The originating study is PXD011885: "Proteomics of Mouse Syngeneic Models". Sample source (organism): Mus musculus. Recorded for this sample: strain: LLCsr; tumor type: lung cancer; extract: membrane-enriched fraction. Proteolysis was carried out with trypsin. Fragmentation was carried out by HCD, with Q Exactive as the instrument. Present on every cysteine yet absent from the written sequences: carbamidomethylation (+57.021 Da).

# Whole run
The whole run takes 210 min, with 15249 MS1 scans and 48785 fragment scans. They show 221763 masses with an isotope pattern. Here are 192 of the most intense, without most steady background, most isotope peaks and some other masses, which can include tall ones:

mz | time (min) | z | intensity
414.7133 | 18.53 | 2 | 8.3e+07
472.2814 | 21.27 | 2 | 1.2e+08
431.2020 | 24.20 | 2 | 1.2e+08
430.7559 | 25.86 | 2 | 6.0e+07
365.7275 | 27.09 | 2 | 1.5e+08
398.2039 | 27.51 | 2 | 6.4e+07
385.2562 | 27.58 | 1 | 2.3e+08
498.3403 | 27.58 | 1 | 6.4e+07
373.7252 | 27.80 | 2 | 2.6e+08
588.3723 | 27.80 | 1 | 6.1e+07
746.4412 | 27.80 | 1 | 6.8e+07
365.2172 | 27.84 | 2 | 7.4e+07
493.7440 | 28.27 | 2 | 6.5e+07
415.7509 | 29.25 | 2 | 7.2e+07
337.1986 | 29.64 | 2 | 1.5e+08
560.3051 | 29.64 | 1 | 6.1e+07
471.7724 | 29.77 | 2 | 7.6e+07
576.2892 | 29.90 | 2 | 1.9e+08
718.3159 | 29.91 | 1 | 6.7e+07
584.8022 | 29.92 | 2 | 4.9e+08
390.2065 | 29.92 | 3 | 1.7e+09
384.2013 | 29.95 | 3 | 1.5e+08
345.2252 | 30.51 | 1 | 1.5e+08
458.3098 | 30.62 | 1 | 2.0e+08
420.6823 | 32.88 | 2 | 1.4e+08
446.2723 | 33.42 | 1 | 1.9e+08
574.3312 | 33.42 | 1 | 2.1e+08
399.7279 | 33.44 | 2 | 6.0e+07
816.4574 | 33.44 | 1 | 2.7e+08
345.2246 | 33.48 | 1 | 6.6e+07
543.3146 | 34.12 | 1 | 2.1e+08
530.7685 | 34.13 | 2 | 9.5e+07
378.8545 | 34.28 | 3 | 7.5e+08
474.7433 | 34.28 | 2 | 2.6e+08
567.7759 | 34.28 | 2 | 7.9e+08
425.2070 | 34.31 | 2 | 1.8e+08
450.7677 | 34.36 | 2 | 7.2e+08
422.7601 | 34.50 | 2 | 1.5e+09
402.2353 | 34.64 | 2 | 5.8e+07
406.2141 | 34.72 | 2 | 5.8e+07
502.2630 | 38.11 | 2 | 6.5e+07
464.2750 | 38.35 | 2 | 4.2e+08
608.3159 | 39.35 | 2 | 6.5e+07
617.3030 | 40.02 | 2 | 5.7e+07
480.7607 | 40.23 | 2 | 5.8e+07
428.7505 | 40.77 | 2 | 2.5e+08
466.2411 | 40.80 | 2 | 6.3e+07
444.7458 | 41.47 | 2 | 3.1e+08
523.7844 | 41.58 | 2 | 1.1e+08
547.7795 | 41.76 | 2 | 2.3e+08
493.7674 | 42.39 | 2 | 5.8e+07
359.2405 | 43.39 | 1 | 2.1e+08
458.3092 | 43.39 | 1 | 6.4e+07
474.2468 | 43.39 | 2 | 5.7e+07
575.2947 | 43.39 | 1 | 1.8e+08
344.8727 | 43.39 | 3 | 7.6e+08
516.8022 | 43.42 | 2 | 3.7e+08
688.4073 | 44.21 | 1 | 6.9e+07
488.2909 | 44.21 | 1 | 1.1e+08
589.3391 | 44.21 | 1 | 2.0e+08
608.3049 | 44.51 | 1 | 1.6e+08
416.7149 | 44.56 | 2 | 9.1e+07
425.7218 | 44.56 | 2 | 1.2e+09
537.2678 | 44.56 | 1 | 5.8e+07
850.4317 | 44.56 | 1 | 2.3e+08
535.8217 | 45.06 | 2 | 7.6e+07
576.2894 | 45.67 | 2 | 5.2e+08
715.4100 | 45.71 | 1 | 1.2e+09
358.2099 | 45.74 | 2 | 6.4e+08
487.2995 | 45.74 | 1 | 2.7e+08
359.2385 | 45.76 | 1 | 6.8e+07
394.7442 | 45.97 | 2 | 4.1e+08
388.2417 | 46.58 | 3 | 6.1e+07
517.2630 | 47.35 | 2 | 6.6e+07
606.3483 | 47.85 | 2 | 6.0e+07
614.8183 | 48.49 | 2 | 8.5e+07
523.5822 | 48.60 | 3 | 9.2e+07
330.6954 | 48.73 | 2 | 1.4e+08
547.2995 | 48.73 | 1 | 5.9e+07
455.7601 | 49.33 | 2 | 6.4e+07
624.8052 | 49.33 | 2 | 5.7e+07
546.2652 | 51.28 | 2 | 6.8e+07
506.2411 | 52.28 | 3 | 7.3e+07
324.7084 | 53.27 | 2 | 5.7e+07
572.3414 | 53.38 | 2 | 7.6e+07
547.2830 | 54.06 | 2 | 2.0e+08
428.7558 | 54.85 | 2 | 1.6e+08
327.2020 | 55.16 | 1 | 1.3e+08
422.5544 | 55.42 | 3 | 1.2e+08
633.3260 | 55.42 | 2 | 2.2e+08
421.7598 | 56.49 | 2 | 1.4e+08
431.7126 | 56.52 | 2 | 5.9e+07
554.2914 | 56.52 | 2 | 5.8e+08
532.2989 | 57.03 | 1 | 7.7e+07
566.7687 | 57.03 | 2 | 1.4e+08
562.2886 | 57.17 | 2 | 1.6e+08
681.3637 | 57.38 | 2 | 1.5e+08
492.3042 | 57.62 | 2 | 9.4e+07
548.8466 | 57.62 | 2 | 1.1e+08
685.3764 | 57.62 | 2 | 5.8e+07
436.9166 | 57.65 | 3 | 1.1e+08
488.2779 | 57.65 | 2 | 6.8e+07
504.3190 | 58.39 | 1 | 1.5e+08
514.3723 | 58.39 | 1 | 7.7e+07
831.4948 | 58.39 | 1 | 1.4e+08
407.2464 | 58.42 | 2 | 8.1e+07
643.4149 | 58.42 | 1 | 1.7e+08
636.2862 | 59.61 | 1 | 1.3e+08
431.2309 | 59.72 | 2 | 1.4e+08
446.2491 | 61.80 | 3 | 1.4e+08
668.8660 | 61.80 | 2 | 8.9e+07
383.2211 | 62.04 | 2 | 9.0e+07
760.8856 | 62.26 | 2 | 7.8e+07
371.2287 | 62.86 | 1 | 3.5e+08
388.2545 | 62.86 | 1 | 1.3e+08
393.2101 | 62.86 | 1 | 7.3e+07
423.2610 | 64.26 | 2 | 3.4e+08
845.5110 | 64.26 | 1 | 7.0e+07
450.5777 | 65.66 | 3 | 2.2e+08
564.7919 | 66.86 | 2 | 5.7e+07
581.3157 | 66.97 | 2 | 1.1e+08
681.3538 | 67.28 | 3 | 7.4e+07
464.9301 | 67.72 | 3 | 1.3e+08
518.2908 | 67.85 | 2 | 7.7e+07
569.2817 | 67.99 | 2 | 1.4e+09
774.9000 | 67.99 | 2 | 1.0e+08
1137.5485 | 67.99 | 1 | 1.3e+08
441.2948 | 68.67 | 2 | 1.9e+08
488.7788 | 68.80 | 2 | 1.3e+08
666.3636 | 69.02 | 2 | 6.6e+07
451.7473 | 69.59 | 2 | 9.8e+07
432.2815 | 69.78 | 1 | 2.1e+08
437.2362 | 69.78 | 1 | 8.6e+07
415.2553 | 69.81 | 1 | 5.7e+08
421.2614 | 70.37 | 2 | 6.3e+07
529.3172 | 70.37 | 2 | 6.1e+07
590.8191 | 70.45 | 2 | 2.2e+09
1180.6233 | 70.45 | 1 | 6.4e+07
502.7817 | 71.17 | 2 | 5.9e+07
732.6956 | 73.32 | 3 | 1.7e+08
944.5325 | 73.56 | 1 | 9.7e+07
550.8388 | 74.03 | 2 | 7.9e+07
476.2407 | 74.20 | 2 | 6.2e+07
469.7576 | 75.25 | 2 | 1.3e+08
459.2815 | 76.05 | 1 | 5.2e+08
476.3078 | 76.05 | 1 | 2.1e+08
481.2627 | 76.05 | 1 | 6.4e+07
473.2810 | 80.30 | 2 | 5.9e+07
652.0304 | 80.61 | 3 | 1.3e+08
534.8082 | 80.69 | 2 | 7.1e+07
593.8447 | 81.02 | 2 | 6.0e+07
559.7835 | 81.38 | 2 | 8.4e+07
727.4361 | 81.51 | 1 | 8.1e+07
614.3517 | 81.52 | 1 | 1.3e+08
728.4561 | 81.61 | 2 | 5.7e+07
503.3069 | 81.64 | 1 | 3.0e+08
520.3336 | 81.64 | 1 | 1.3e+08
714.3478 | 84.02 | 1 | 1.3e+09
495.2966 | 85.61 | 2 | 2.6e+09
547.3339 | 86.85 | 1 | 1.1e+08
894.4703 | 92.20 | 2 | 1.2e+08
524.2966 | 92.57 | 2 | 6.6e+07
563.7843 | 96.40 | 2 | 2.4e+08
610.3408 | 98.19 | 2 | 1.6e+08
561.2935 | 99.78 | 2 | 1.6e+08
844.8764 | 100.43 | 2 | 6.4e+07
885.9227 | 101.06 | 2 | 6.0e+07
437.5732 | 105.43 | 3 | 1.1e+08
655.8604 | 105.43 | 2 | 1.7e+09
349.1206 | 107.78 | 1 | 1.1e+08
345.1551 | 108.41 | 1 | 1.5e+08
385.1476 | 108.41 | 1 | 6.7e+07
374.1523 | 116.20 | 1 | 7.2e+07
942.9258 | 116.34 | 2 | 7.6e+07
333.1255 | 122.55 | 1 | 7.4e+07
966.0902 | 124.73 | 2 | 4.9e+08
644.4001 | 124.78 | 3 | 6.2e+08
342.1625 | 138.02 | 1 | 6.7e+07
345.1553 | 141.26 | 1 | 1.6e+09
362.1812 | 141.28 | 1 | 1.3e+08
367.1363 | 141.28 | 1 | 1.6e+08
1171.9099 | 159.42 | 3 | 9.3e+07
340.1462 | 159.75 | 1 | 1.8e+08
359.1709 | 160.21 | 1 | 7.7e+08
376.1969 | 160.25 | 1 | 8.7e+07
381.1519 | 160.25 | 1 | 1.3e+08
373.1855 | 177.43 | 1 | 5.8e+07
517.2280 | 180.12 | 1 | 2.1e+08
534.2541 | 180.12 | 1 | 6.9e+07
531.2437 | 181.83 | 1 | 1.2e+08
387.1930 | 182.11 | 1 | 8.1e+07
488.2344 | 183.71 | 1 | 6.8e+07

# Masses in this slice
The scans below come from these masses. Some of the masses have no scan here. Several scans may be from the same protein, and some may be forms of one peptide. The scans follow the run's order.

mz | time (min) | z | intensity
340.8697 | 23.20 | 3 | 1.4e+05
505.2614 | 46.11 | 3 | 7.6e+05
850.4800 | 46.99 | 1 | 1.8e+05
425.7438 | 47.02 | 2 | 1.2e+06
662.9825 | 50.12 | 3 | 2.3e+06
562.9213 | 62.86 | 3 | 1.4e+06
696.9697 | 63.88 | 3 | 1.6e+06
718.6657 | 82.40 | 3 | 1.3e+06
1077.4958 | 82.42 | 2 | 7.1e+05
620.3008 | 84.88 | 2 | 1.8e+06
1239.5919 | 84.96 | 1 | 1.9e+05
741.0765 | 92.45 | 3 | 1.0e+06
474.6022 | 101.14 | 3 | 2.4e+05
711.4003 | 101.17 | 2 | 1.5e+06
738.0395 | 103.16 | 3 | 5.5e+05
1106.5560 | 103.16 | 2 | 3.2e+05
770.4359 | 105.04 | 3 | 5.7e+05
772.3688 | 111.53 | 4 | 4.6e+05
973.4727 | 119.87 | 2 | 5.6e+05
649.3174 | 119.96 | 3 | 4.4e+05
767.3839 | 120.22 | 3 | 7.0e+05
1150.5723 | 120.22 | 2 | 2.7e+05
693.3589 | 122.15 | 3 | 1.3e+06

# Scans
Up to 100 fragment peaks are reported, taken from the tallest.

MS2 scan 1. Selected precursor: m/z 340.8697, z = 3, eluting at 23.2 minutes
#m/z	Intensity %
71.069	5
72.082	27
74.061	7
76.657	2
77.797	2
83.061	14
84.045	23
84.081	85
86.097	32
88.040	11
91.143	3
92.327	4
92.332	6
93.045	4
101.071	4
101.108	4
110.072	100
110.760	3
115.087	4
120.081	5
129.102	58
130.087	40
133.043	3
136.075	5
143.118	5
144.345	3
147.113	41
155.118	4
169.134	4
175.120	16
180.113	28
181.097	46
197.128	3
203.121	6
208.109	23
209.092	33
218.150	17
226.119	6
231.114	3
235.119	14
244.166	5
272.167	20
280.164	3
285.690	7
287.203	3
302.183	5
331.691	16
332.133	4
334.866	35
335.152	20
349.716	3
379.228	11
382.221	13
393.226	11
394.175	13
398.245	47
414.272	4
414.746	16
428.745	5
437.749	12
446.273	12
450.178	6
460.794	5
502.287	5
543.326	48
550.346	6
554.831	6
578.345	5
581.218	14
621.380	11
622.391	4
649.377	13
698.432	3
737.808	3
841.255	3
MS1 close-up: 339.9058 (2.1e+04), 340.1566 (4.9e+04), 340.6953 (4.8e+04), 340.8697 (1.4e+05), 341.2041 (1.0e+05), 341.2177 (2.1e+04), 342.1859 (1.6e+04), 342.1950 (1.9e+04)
Top candidate: QPPQRPVAK
Match confidence: high, 99%
From: Coiled-coil domain-containing protein 86 (Ccdc86, Q9JJ89)
Ion assignments: imm(V) at 72.08; y(1)(2+) at 74.06; imm(Q-17) at 84.05; imm(K-17) at 84.08; a(1) at 101.07; imm(K) at 101.11; y(1)-18 at 129.10; y(1)-17 at 130.09; y(1) at 147.11; b(2)-18 at 208.11; b(2)-17 at 209.09; y(2) at 218.15; b(2) at 226.12; y(5)(2+) at 285.69; parent-18(3+) at 334.87; y(6)(2+) at 349.72; int PQR at 382.22; b(7)-18(2+) at 393.23; y(7)(2+) at 398.25; y(4) at 414.27; b(8)-18(2+) at 428.75; b(8)(2+) at 437.75; int PQRPV at 578.35; int PQRPVA at 649.38; y(6) at 698.43

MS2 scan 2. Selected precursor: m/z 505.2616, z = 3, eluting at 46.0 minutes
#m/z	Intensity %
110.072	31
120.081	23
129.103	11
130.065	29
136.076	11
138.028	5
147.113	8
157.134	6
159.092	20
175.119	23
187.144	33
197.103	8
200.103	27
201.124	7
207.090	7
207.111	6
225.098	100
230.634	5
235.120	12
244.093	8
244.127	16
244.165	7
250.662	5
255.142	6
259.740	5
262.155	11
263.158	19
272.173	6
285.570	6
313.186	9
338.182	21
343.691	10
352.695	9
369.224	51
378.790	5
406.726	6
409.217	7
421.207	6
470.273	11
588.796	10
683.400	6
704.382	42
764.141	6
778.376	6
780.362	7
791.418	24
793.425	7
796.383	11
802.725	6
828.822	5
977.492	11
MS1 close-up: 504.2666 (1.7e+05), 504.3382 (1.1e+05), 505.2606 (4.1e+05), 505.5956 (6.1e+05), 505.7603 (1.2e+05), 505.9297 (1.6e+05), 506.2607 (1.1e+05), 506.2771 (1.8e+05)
Top candidate: SHIAQWSPHTPPR
Match confidence: high, 99%
From: Interleukin-6 receptor subunit beta (Il6st, Q00560)
Ion assignments: imm(H) at 110.07; imm(W) at 159.09; y(1) at 175.12; a(2) at 197.10; int AQ at 200.10; b(2)-18 at 207.09; b(2) at 225.10; int PH at 235.12; y(2)-17 at 255.14; y(2) at 272.17; int IAQ at 313.19; b(3) at 338.18; y(6)-18(2+) at 343.69; y(6)(2+) at 352.70; y(3) at 369.22; b(4) at 409.22; y(4) at 470.27; y(10)(2+) at 588.80; y(6) at 704.38; y(7) at 791.42; y(8) at 977.49

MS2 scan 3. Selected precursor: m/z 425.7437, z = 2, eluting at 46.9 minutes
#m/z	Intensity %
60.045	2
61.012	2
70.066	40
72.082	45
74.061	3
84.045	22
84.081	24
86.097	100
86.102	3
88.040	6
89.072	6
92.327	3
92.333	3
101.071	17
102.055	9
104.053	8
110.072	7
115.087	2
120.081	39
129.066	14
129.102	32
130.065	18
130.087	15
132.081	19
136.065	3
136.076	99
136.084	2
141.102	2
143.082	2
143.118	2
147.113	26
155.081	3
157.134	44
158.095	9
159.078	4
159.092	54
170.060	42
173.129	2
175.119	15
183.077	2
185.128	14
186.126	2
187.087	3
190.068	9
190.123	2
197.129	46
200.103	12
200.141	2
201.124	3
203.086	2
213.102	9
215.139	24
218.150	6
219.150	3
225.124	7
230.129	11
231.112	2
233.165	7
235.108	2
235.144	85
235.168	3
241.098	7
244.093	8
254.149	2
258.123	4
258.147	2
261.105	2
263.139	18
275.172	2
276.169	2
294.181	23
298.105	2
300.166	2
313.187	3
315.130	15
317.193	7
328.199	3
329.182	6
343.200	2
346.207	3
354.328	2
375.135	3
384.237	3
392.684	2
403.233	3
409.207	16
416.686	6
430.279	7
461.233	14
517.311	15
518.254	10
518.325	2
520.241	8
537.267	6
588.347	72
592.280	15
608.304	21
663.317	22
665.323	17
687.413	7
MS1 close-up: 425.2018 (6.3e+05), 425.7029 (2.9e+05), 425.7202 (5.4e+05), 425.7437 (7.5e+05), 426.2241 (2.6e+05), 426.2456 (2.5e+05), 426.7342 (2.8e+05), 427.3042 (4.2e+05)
Top candidate: YVASLAAR
Match confidence: high, 99%
From: Interleukin-6 receptor subunit beta (Il6st, Q00560)
Ion assignments: imm(S) at 60.05; imm(V) at 72.08; imm(L/I) at 86.10; imm(Y) at 136.08; y(1)-17 at 158.10; y(1) at 175.12; a(2) at 235.14; int VAS at 258.15; b(2) at 263.14; y(3)-17 at 300.17; y(3) at 317.19; int ASLA at 343.20; y(4) at 430.28; y(5) at 517.31; y(6) at 588.35; y(7) at 687.41

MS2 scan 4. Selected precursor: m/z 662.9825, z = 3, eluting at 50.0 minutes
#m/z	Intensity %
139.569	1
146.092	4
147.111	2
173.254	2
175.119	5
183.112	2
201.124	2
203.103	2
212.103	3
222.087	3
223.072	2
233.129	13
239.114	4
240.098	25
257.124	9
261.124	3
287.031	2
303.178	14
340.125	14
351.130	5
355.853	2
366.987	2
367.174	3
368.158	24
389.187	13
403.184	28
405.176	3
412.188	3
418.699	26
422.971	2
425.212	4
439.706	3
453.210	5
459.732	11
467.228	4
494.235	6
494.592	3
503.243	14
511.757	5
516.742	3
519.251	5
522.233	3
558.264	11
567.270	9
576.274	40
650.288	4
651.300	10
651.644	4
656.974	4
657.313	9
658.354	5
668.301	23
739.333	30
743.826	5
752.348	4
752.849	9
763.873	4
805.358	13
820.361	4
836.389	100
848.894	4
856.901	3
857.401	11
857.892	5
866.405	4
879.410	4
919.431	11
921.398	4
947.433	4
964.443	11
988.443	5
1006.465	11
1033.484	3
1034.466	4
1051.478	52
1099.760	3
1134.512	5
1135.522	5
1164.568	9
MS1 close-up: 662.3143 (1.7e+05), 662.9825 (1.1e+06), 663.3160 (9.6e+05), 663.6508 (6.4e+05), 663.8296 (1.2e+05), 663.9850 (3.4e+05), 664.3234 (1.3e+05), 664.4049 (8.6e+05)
Top candidate: QQQVSDHISQPYGSEQR
Match confidence: high, 99%
From: Interleukin-6 receptor subunit beta (Il6st, Q00560)
Ion assignments: y(1) at 175.12; int IS-18 at 183.11; int IS at 201.12; int PY-28 at 233.13; b(2)-18 at 239.11; b(2)-17 at 240.10; b(2) at 257.12; int PY at 261.12; y(2) at 303.18; int SDH at 340.13; b(3)-18 at 367.17; b(3)-17 at 368.16; b(7)-18(2+) at 403.18; int PYGS at 405.18; b(7)(2+) at 412.19; y(7)(2+) at 418.70; int SDHI at 453.21; b(4)-17 at 467.23; b(9)-18(2+) at 503.24; y(4) at 519.25; y(5)-18 at 558.26; b(10)-18(2+) at 567.27; y(5) at 576.27; parent-18(3+) at 656.97; parent-17(3+) at 657.31; b(6)-18 at 668.30; y(6) at 739.33; y(13)-17(2+) at 743.83; y(13)(2+) at 752.35; b(7)-18 at 805.36; y(7) at 836.39; y(15)-18(2+) at 856.90; y(15)-17(2+) at 857.40; b(8)-17 at 919.43; y(8)-17 at 947.43; y(8) at 964.44; b(9)-17 at 1006.47; y(9)-17 at 1034.47; y(9) at 1051.48; b(10)-17 at 1134.51; b(10)-17 M+1 at 1135.52; y(10) at 1164.57

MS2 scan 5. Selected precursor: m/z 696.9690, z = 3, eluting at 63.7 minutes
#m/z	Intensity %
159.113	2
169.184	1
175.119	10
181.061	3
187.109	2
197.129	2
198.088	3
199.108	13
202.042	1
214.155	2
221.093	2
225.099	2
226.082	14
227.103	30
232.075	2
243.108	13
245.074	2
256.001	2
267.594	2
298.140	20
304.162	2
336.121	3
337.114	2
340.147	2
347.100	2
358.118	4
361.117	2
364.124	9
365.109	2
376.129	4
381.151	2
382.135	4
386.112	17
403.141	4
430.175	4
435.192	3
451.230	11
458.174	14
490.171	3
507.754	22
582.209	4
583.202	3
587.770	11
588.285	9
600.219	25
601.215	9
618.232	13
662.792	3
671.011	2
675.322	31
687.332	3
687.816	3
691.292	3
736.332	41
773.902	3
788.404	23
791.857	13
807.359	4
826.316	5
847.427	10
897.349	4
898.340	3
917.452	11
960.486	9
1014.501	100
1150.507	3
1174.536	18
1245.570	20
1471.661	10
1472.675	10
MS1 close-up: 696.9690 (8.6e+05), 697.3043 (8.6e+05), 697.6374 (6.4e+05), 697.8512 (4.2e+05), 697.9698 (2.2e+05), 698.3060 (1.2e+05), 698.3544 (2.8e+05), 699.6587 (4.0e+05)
Top candidate: QNCSQPEACPEISHFER
Match confidence: high, 99%
From: Interleukin-6 receptor subunit beta (Il6st, Q00560)
Ion assignments: y(1) at 175.12; int PE-28 at 199.11; b(2)-18 at 225.10; b(2)-17 at 226.08; int PE at 227.10; int AC at 232.08; b(2) at 243.11; int PEA at 298.14; y(2) at 304.16; int CSQ-18 at 358.12; int EAC at 361.12; int CSQ at 376.13; b(3)-17 at 386.11; b(3) at 403.14; y(3) at 451.23; int PEAC at 458.17; b(4) at 490.17; y(8)(2+) at 507.75; y(9)(2+) at 587.77; y(4) at 588.29; b(5)-18 at 600.22; b(5) at 618.23; y(5) at 675.32; y(11)(2+) at 687.82; parent-17(3+) at 691.29; y(12)(2+) at 736.33; y(6) at 788.40; y(13)-17(2+) at 791.86; b(7)-18 at 826.32; b(8)-18 at 897.35; b(8)-17 at 898.34; y(7) at 917.45; y(8) at 1014.50; y(9) at 1174.54; y(10) at 1245.57; y(12) at 1471.66; y(12) M+1 at 1472.68

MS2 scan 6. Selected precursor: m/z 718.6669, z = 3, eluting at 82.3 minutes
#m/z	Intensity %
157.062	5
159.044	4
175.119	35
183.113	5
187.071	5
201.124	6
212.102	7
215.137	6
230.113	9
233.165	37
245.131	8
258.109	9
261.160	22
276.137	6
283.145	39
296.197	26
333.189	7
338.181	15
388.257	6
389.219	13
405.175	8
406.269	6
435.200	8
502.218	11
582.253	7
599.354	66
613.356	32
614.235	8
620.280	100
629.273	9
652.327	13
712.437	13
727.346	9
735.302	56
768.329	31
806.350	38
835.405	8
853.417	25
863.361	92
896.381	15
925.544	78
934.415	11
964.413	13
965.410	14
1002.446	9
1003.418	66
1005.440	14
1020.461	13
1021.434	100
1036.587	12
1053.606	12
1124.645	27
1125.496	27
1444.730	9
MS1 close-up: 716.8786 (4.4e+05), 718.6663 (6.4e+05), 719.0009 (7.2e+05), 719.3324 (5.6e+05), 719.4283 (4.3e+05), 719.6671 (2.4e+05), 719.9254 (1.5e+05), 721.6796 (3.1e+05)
Top candidate: LFQEGSTADALGTGADGQMER
Match confidence: high, 99%
From: Interleukin-6 receptor subunit beta (Il6st, Q00560)
Ion assignments: y(1) at 175.12; int EG at 187.07; int TGA-18 at 212.10; int TGA at 230.11; a(2) at 233.17; int QE at 258.11; b(2) at 261.16; b(3) at 389.22; int FQE at 405.18; y(3) at 435.20; y(10)-18(2+) at 502.22; y(5) at 620.28; y(6) at 735.30; y(7) at 806.35; y(8) at 863.36; y(9) at 964.41; y(9) M+1 at 965.41; b(10)-18 at 1002.45; b(10) at 1020.46; y(10) at 1021.43

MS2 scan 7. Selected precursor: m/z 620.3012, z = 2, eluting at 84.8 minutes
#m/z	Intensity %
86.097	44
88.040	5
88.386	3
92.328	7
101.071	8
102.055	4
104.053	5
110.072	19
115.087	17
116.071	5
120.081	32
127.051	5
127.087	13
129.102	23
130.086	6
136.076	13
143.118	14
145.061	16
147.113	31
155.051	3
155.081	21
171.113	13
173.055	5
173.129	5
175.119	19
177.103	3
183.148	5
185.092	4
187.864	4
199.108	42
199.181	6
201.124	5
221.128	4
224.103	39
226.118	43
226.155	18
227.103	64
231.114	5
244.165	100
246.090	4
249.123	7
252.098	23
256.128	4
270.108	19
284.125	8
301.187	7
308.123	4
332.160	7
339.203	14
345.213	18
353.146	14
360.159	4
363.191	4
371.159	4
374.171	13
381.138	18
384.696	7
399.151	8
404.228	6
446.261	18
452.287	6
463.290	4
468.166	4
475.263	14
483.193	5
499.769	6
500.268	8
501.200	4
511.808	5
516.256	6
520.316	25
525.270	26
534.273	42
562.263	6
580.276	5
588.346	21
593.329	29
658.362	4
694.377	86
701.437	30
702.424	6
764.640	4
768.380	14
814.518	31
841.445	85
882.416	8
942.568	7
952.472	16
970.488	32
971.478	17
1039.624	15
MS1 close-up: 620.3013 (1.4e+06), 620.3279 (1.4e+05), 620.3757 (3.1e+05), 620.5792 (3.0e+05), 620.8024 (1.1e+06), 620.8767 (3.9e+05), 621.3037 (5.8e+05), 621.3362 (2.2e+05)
Top candidate: DGPEFTFTTPK
Match confidence: high, 99%
From: Interleukin-6 receptor subunit beta (Il6st, Q00560)
Ion assignments: a(1) at 88.04; imm(E) at 102.06; imm(F) at 120.08; int GP-28 at 127.09; y(1)-18 at 129.10; y(1)-17 at 130.09; a(2) at 145.06; y(1) at 147.11; int GP at 155.08; int TP-28 at 171.11; b(2) at 173.06; int TP at 199.11; int FT-28 at 221.13; y(2)-18 at 226.16; int PE at 227.10; int FT-18 at 231.11; y(2) at 244.17; int FT at 249.12; b(3)-18 at 252.10; b(3) at 270.11; int GPE at 284.13; y(3) at 345.21; a(4) at 371.16; int PEF at 374.17; b(4)-18 at 381.14; b(4) at 399.15; y(4) at 446.26; y(9)-18(2+) at 525.27; y(9)(2+) at 534.27; y(5) at 593.33; y(6) at 694.38; y(7) at 841.45; y(8)-18 at 952.47; y(8) at 970.49

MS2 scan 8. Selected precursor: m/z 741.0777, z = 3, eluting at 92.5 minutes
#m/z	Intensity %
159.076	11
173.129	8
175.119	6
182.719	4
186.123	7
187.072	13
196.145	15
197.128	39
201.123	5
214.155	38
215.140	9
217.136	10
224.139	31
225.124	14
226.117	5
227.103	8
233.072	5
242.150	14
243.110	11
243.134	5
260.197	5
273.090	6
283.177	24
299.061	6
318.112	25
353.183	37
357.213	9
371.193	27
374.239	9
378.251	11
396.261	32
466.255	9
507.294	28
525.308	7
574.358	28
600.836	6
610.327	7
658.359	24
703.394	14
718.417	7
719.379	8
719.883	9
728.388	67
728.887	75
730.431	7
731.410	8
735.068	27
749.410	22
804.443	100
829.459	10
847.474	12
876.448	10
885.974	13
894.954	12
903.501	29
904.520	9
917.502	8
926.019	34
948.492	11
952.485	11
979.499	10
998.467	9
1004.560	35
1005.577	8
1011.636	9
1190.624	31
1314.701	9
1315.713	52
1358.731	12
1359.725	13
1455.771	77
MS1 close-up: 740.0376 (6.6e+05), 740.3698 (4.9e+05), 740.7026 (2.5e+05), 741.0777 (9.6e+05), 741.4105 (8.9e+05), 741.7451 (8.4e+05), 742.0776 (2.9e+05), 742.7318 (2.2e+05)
Top candidate: QLEPGKLPPAGETVTESLNLK
Match confidence: high, 99%
From: Coiled-coil domain-containing protein 86 (Ccdc86, Q9JJ89)
Ion assignments: int GE-28 at 159.08; int TV-28 at 173.13; int GK at 186.12; int GE at 187.07; int TV at 201.12; a(2) at 214.16; int LE-28 at 215.14; b(2)-18 at 224.14; b(2)-17 at 225.12; int PAG at 226.12; int EP at 227.10; b(2) at 242.15; int LE at 243.13; y(2) at 260.20; int PGK at 283.18; b(3)-18 at 353.18; y(3)-17 at 357.21; b(3) at 371.19; y(3) at 374.24; int PGKL at 396.26; b(10)-18(2+) at 507.29; y(5) at 574.36; y(6) at 703.39; y(14)-18(2+) at 719.38; y(14)-17(2+) at 719.88; y(14)(2+) at 728.39; y(14)(2+) M+1 at 728.89; parent-18(3+) at 735.07; b(7)-17 at 749.41; y(7) at 804.44; y(8) at 903.50; y(18)-17(2+) at 917.50; y(18)(2+) at 926.02; y(9) at 1004.56; y(11) at 1190.62; y(13) at 1358.73; y(13) M+1 at 1359.73; y(14) at 1455.77

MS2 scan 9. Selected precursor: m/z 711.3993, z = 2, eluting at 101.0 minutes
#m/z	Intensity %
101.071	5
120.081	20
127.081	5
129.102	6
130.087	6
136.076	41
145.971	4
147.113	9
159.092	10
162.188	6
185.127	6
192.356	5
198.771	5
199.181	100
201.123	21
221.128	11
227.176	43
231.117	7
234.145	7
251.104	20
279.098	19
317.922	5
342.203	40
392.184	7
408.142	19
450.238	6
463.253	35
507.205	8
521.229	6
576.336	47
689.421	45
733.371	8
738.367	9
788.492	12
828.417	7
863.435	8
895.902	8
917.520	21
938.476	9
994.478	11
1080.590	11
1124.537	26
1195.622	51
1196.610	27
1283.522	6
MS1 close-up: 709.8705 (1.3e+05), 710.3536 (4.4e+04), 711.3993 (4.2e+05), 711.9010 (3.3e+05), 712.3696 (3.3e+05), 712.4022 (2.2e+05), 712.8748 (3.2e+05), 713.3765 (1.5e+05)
Top candidate: ILDYEVILTQSK
Match confidence: high, 99%
From: Interleukin-6 receptor subunit beta (Il6st, Q00560)
Ion assignments: imm(Q) at 101.07; y(1)-18 at 129.10; y(1)-17 at 130.09; imm(Y) at 136.08; y(1) at 147.11; a(2) at 199.18; b(2) at 227.18; y(2) at 234.15; int DY-28 at 251.10; int DY at 279.10; b(3) at 342.20; int LDY at 392.18; int DYE at 408.14; y(4) at 463.25; int LDYE at 521.23; y(5) at 576.34; y(6) at 689.42; b(6) at 733.37; y(7) at 788.49; y(9) at 1080.59; y(10) at 1195.62

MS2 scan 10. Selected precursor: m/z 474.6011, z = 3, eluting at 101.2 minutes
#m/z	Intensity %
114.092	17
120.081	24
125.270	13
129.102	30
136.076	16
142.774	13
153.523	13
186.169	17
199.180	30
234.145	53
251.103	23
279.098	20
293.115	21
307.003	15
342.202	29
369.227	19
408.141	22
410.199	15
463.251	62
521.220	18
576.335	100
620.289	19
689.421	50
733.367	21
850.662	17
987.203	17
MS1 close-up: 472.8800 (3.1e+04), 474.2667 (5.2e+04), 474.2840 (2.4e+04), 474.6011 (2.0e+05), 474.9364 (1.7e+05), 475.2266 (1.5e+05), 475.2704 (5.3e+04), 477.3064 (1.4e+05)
The same neutral mass as scan 9, at another charge and at about the same time. Recurring here: that scan's b(3), y(2), y(4), y(5) and y(6).
Top candidate: ILDYEVILTQSK
Match confidence: fairly high, 90%
From: Interleukin-6 receptor subunit beta (Il6st, Q00560)
Ion assignments: y(1)-18 at 129.10; imm(Y) at 136.08; a(2) at 199.18; y(2) at 234.15; int DY-28 at 251.10; int DY at 279.10; int YE at 293.12; b(3) at 342.20; int DYE at 408.14; y(4) at 463.25; int LDYE at 521.22; y(5) at 576.34; y(6) at 689.42

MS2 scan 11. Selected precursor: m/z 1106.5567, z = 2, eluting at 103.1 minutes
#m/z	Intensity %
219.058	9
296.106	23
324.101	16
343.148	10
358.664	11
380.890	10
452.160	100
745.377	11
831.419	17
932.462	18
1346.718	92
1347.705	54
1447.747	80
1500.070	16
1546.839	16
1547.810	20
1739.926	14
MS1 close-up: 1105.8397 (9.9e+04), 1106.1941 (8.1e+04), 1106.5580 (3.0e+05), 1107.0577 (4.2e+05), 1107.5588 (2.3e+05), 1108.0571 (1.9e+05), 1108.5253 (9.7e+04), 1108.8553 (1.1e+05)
Top candidate: CYQITVTPVFATGPGGSESLK
Match confidence: fairly high, 90%
From: Interleukin-6 receptor subunit beta (Il6st, Q00560)
Ion assignments: a(2) at 296.11; b(2) at 324.10; b(3) at 452.16; y(9) at 831.42; y(10) at 932.46; y(14) at 1346.72; y(15) at 1447.75; y(16) at 1546.84

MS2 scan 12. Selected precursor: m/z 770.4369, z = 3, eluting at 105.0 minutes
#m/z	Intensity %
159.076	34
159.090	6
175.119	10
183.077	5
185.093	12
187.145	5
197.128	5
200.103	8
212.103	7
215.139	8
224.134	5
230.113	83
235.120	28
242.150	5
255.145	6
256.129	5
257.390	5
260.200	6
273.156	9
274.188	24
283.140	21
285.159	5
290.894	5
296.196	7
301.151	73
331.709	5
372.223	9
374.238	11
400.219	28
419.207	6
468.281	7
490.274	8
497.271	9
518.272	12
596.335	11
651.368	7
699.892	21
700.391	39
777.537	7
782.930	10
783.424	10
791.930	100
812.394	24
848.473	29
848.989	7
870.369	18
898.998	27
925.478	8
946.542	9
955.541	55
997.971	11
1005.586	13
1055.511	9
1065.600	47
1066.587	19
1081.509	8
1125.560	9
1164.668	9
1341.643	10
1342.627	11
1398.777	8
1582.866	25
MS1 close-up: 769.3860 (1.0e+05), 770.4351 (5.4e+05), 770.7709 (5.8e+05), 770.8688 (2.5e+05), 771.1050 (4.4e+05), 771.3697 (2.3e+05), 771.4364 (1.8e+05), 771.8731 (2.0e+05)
Top candidate: SAAAVLTIPSPHVTAAYSVVNLK
Match confidence: high, 99%
From: Interleukin-6 receptor subunit beta (Il6st, Q00560)
Ion assignments: b(2) at 159.08; int PS at 185.09; int LT-28 at 187.15; int LT-18 at 197.13; b(3)-18 at 212.10; int LT at 215.14; b(3) at 230.11; int PH at 235.12; int AAV at 242.15; y(2) at 260.20; a(4) at 273.16; b(4)-18 at 283.14; b(4) at 301.15; a(5) at 372.22; y(3) at 374.24; b(5) at 400.22; int PSPH at 419.21; int PSPHV at 518.27; b(7)-18 at 596.34; y(12)(2+) at 651.37; y(13)(2+) at 699.89; y(15)-18(2+) at 782.93; y(15)-17(2+) at 783.42; y(15)(2+) at 791.93; y(16)(2+) at 848.47; y(17)(2+) at 899.00; y(9)-18 at 946.54; y(18)(2+) at 955.54; y(10) at 1065.60; y(11) at 1164.67; y(13) at 1398.78; y(15) at 1582.87

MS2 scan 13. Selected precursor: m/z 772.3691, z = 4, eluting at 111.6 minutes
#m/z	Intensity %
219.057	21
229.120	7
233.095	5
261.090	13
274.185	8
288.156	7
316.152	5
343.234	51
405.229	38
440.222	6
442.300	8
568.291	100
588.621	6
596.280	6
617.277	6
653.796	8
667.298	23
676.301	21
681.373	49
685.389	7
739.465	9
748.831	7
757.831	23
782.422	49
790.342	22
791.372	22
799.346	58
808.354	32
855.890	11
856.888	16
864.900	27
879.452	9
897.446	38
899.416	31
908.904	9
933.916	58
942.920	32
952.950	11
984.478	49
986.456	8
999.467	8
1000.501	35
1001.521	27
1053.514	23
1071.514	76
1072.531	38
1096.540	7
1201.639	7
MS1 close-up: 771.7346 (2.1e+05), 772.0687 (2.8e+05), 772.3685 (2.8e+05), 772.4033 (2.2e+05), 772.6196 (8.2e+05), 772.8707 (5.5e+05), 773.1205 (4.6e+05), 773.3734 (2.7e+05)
Top candidate: EMVVHVDSSHTEYTLSSLSSDTLYMVR
Match confidence: high, 99%
From: Interleukin-6 receptor subunit beta (Il6st, Q00560)
Ion assignments: a(2) at 233.10; b(2) at 261.09; y(2) at 274.19; int LSS at 288.16; y(3) at 405.23; y(7)-18(2+) at 440.22; y(4) at 568.29; b(5) at 596.28; b(12)-18(2+) at 667.30; b(12)(2+) at 676.30; y(5) at 681.37; b(13)-18(2+) at 748.83; b(13)(2+) at 757.83; y(6) at 782.42; b(14)-18(2+) at 799.35; b(14)(2+) at 808.35; b(15)-18(2+) at 855.89; b(15)(2+) at 864.90; y(7) at 897.45; b(16)-18(2+) at 899.42; b(17)-18(2+) at 942.92; y(8) at 984.48; b(18)-18(2+) at 999.47; y(9)-18 at 1053.51; y(9) at 1071.51

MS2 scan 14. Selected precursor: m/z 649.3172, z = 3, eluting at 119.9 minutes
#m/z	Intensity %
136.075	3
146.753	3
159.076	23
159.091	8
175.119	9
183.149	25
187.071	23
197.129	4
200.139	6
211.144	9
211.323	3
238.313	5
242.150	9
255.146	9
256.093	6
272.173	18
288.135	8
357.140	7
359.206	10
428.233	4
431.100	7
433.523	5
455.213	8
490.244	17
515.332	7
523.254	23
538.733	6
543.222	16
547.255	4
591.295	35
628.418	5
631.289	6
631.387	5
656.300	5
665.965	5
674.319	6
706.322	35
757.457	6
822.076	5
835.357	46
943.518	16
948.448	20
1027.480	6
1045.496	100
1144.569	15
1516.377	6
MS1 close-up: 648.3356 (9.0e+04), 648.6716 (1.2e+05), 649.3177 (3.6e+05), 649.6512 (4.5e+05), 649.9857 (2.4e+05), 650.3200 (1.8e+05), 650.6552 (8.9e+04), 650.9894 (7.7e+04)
Top candidate: DASTWIQVPLEDTMSPR
Match confidence: high, 99%
From: Interleukin-6 receptor subunit beta (Il6st, Q00560)
Ion assignments: a(2) at 159.08; imm(W) at 159.09; y(1) at 175.12; int PL-28 at 183.15; b(2) at 187.07; int VP at 197.13; int PL at 211.14; int IQ at 242.15; y(2)-17 at 255.15; b(3)-18 at 256.09; y(2) at 272.17; int TW at 288.14; b(4)-18 at 357.14; y(3) at 359.21; int WIQ at 428.23; int PLED at 455.21; y(4) at 490.24; y(9)(2+) at 523.25; b(5)-18 at 543.22; y(5) at 591.30; b(6)-18 at 656.30; b(6) at 674.32; y(6) at 706.32; y(7) at 835.36; y(8) at 948.45; y(9)-18 at 1027.48; y(9) at 1045.50; y(10) at 1144.57

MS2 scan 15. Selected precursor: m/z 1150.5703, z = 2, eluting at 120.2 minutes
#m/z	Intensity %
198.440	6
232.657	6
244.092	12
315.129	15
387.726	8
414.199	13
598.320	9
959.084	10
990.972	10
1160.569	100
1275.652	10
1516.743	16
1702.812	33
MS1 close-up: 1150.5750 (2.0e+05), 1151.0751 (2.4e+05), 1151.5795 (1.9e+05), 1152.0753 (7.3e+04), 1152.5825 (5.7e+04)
Top candidate: NEAVLAWDQIPVDDQNGFIR
Match confidence: fairly high, 90%
From: Interleukin-6 receptor subunit beta (Il6st, Q00560)
Ion assignments: b(2) at 244.09; b(3) at 315.13; b(4) at 414.20; b(6) at 598.32; y(10) at 1160.57; y(13) at 1516.74; y(14) at 1702.81

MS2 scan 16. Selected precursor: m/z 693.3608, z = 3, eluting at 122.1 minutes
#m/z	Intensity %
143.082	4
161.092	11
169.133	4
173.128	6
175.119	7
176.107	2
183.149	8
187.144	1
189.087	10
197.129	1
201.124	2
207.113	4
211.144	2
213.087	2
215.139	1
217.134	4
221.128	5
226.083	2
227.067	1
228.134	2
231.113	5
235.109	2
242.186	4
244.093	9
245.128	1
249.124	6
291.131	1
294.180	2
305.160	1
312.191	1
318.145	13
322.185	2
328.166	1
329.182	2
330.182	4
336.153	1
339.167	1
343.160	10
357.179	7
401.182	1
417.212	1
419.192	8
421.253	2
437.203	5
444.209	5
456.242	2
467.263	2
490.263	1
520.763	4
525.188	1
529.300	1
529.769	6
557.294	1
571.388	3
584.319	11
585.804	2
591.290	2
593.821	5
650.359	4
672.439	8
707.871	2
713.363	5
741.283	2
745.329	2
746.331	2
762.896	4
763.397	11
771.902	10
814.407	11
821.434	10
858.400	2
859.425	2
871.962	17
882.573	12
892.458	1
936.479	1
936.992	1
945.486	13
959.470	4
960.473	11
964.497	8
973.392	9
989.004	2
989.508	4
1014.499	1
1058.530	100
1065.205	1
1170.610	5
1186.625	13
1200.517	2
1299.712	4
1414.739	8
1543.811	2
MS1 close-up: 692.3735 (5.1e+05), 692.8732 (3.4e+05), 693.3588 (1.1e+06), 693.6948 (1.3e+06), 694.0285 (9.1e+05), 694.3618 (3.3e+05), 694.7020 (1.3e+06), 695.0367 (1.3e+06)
Top candidate: TSFTVQDLKPFTEYVFR
Match confidence: high, 99%
From: Interleukin-6 receptor subunit beta (Il6st, Q00560)
Ion assignments: a(2) at 161.09; int TV-28 at 173.13; y(1) at 175.12; b(2) at 189.09; int TV at 201.12; int SF-28 at 207.11; int PF-28 at 217.13; int FT-28 at 221.13; int VQ at 228.13; int FT-18 at 231.11; int SF at 235.11; int LK at 242.19; int QD at 244.09; int PF at 245.13; int FT at 249.12; y(2)-17 at 305.16; b(3)-18 at 318.15; y(2) at 322.19; int TVQ at 329.18; b(3) at 336.15; int VQD at 343.16; y(5)(2+) at 357.18; b(4)-18 at 419.19; y(3) at 421.25; b(4) at 437.20; int TVQD at 444.21; int VQDL at 456.24; y(8)-18(2+) at 520.76; y(8)(2+) at 529.77; y(4) at 584.32; y(9)(2+) at 593.82; y(10)(2+) at 650.36; y(11)(2+) at 707.87; y(5) at 713.36; y(12)-18(2+) at 762.90; y(12)-17(2+) at 763.40; y(12)(2+) at 771.90; y(6) at 814.41; y(13)(2+) at 821.43; y(14)(2+) at 871.96; y(15)-18(2+) at 936.48; y(15)(2+) at 945.49; y(16)(2+) at 989.00; y(16)(2+) M+1 at 989.51; y(8) at 1058.53; y(9) at 1186.63; y(10) at 1299.71; y(11) at 1414.74

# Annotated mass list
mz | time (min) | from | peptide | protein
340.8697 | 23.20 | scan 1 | QPPQRPVAK | Ccdc86
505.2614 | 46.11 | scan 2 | SHIAQWSPHTPPR | Il6st
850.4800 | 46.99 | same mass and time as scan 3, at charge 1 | YVASLAAR | Il6st
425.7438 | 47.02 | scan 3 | YVASLAAR | Il6st
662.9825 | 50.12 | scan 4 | QQQVSDHISQPYGSEQR | Il6st
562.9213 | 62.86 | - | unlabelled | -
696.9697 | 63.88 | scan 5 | QNCSQPEACPEISHFER | Il6st
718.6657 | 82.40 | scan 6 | LFQEGSTADALGTGADGQMER | Il6st
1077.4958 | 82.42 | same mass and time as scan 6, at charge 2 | LFQEGSTADALGTGADGQMER | Il6st
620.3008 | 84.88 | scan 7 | DGPEFTFTTPK | Il6st
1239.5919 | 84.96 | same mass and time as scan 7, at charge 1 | DGPEFTFTTPK | Il6st
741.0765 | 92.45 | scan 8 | QLEPGKLPPAGETVTESLNLK | Ccdc86
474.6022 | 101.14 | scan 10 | ILDYEVILTQSK | Il6st
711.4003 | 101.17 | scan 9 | ILDYEVILTQSK | Il6st
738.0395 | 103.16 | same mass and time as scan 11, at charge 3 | CYQITVTPVFATGPGGSESLK | Il6st
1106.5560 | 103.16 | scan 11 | CYQITVTPVFATGPGGSESLK | Il6st
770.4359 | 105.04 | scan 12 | SAAAVLTIPSPHVTAAYSVVNLK | Il6st
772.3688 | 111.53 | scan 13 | EMVVHVDSSHTEYTLSSLSSDTLYMVR | Il6st
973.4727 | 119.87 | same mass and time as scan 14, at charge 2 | DASTWIQVPLEDTMSPR | Il6st
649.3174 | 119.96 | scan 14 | DASTWIQVPLEDTMSPR | Il6st
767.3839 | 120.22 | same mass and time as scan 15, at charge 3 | NEAVLAWDQIPVDDQNGFIR | Il6st
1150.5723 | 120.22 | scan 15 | NEAVLAWDQIPVDDQNGFIR | Il6st
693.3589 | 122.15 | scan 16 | TSFTVQDLKPFTEYVFR | Il6st

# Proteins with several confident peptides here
- Scans 1 and 8: 2 peptides of Coiled-coil domain-containing protein 86 (Ccdc86, Q9JJ89). These scans cover residues 257-277 and 417-425 of its 426 residues.
- Scans 2, 3, 4, 5, 6, 7, 9, 10, 11, 12, 13, 14, 15 and 16: 13 peptides of Interleukin-6 receptor subunit beta (Il6st, Q00560). These scans cover residues 263-296, 361-372, 394-401, 407-429, 489-509, 531-550, 563-589, 600-610, 659-671, 815-831, 848-864 and 866-886 of its 917 residues.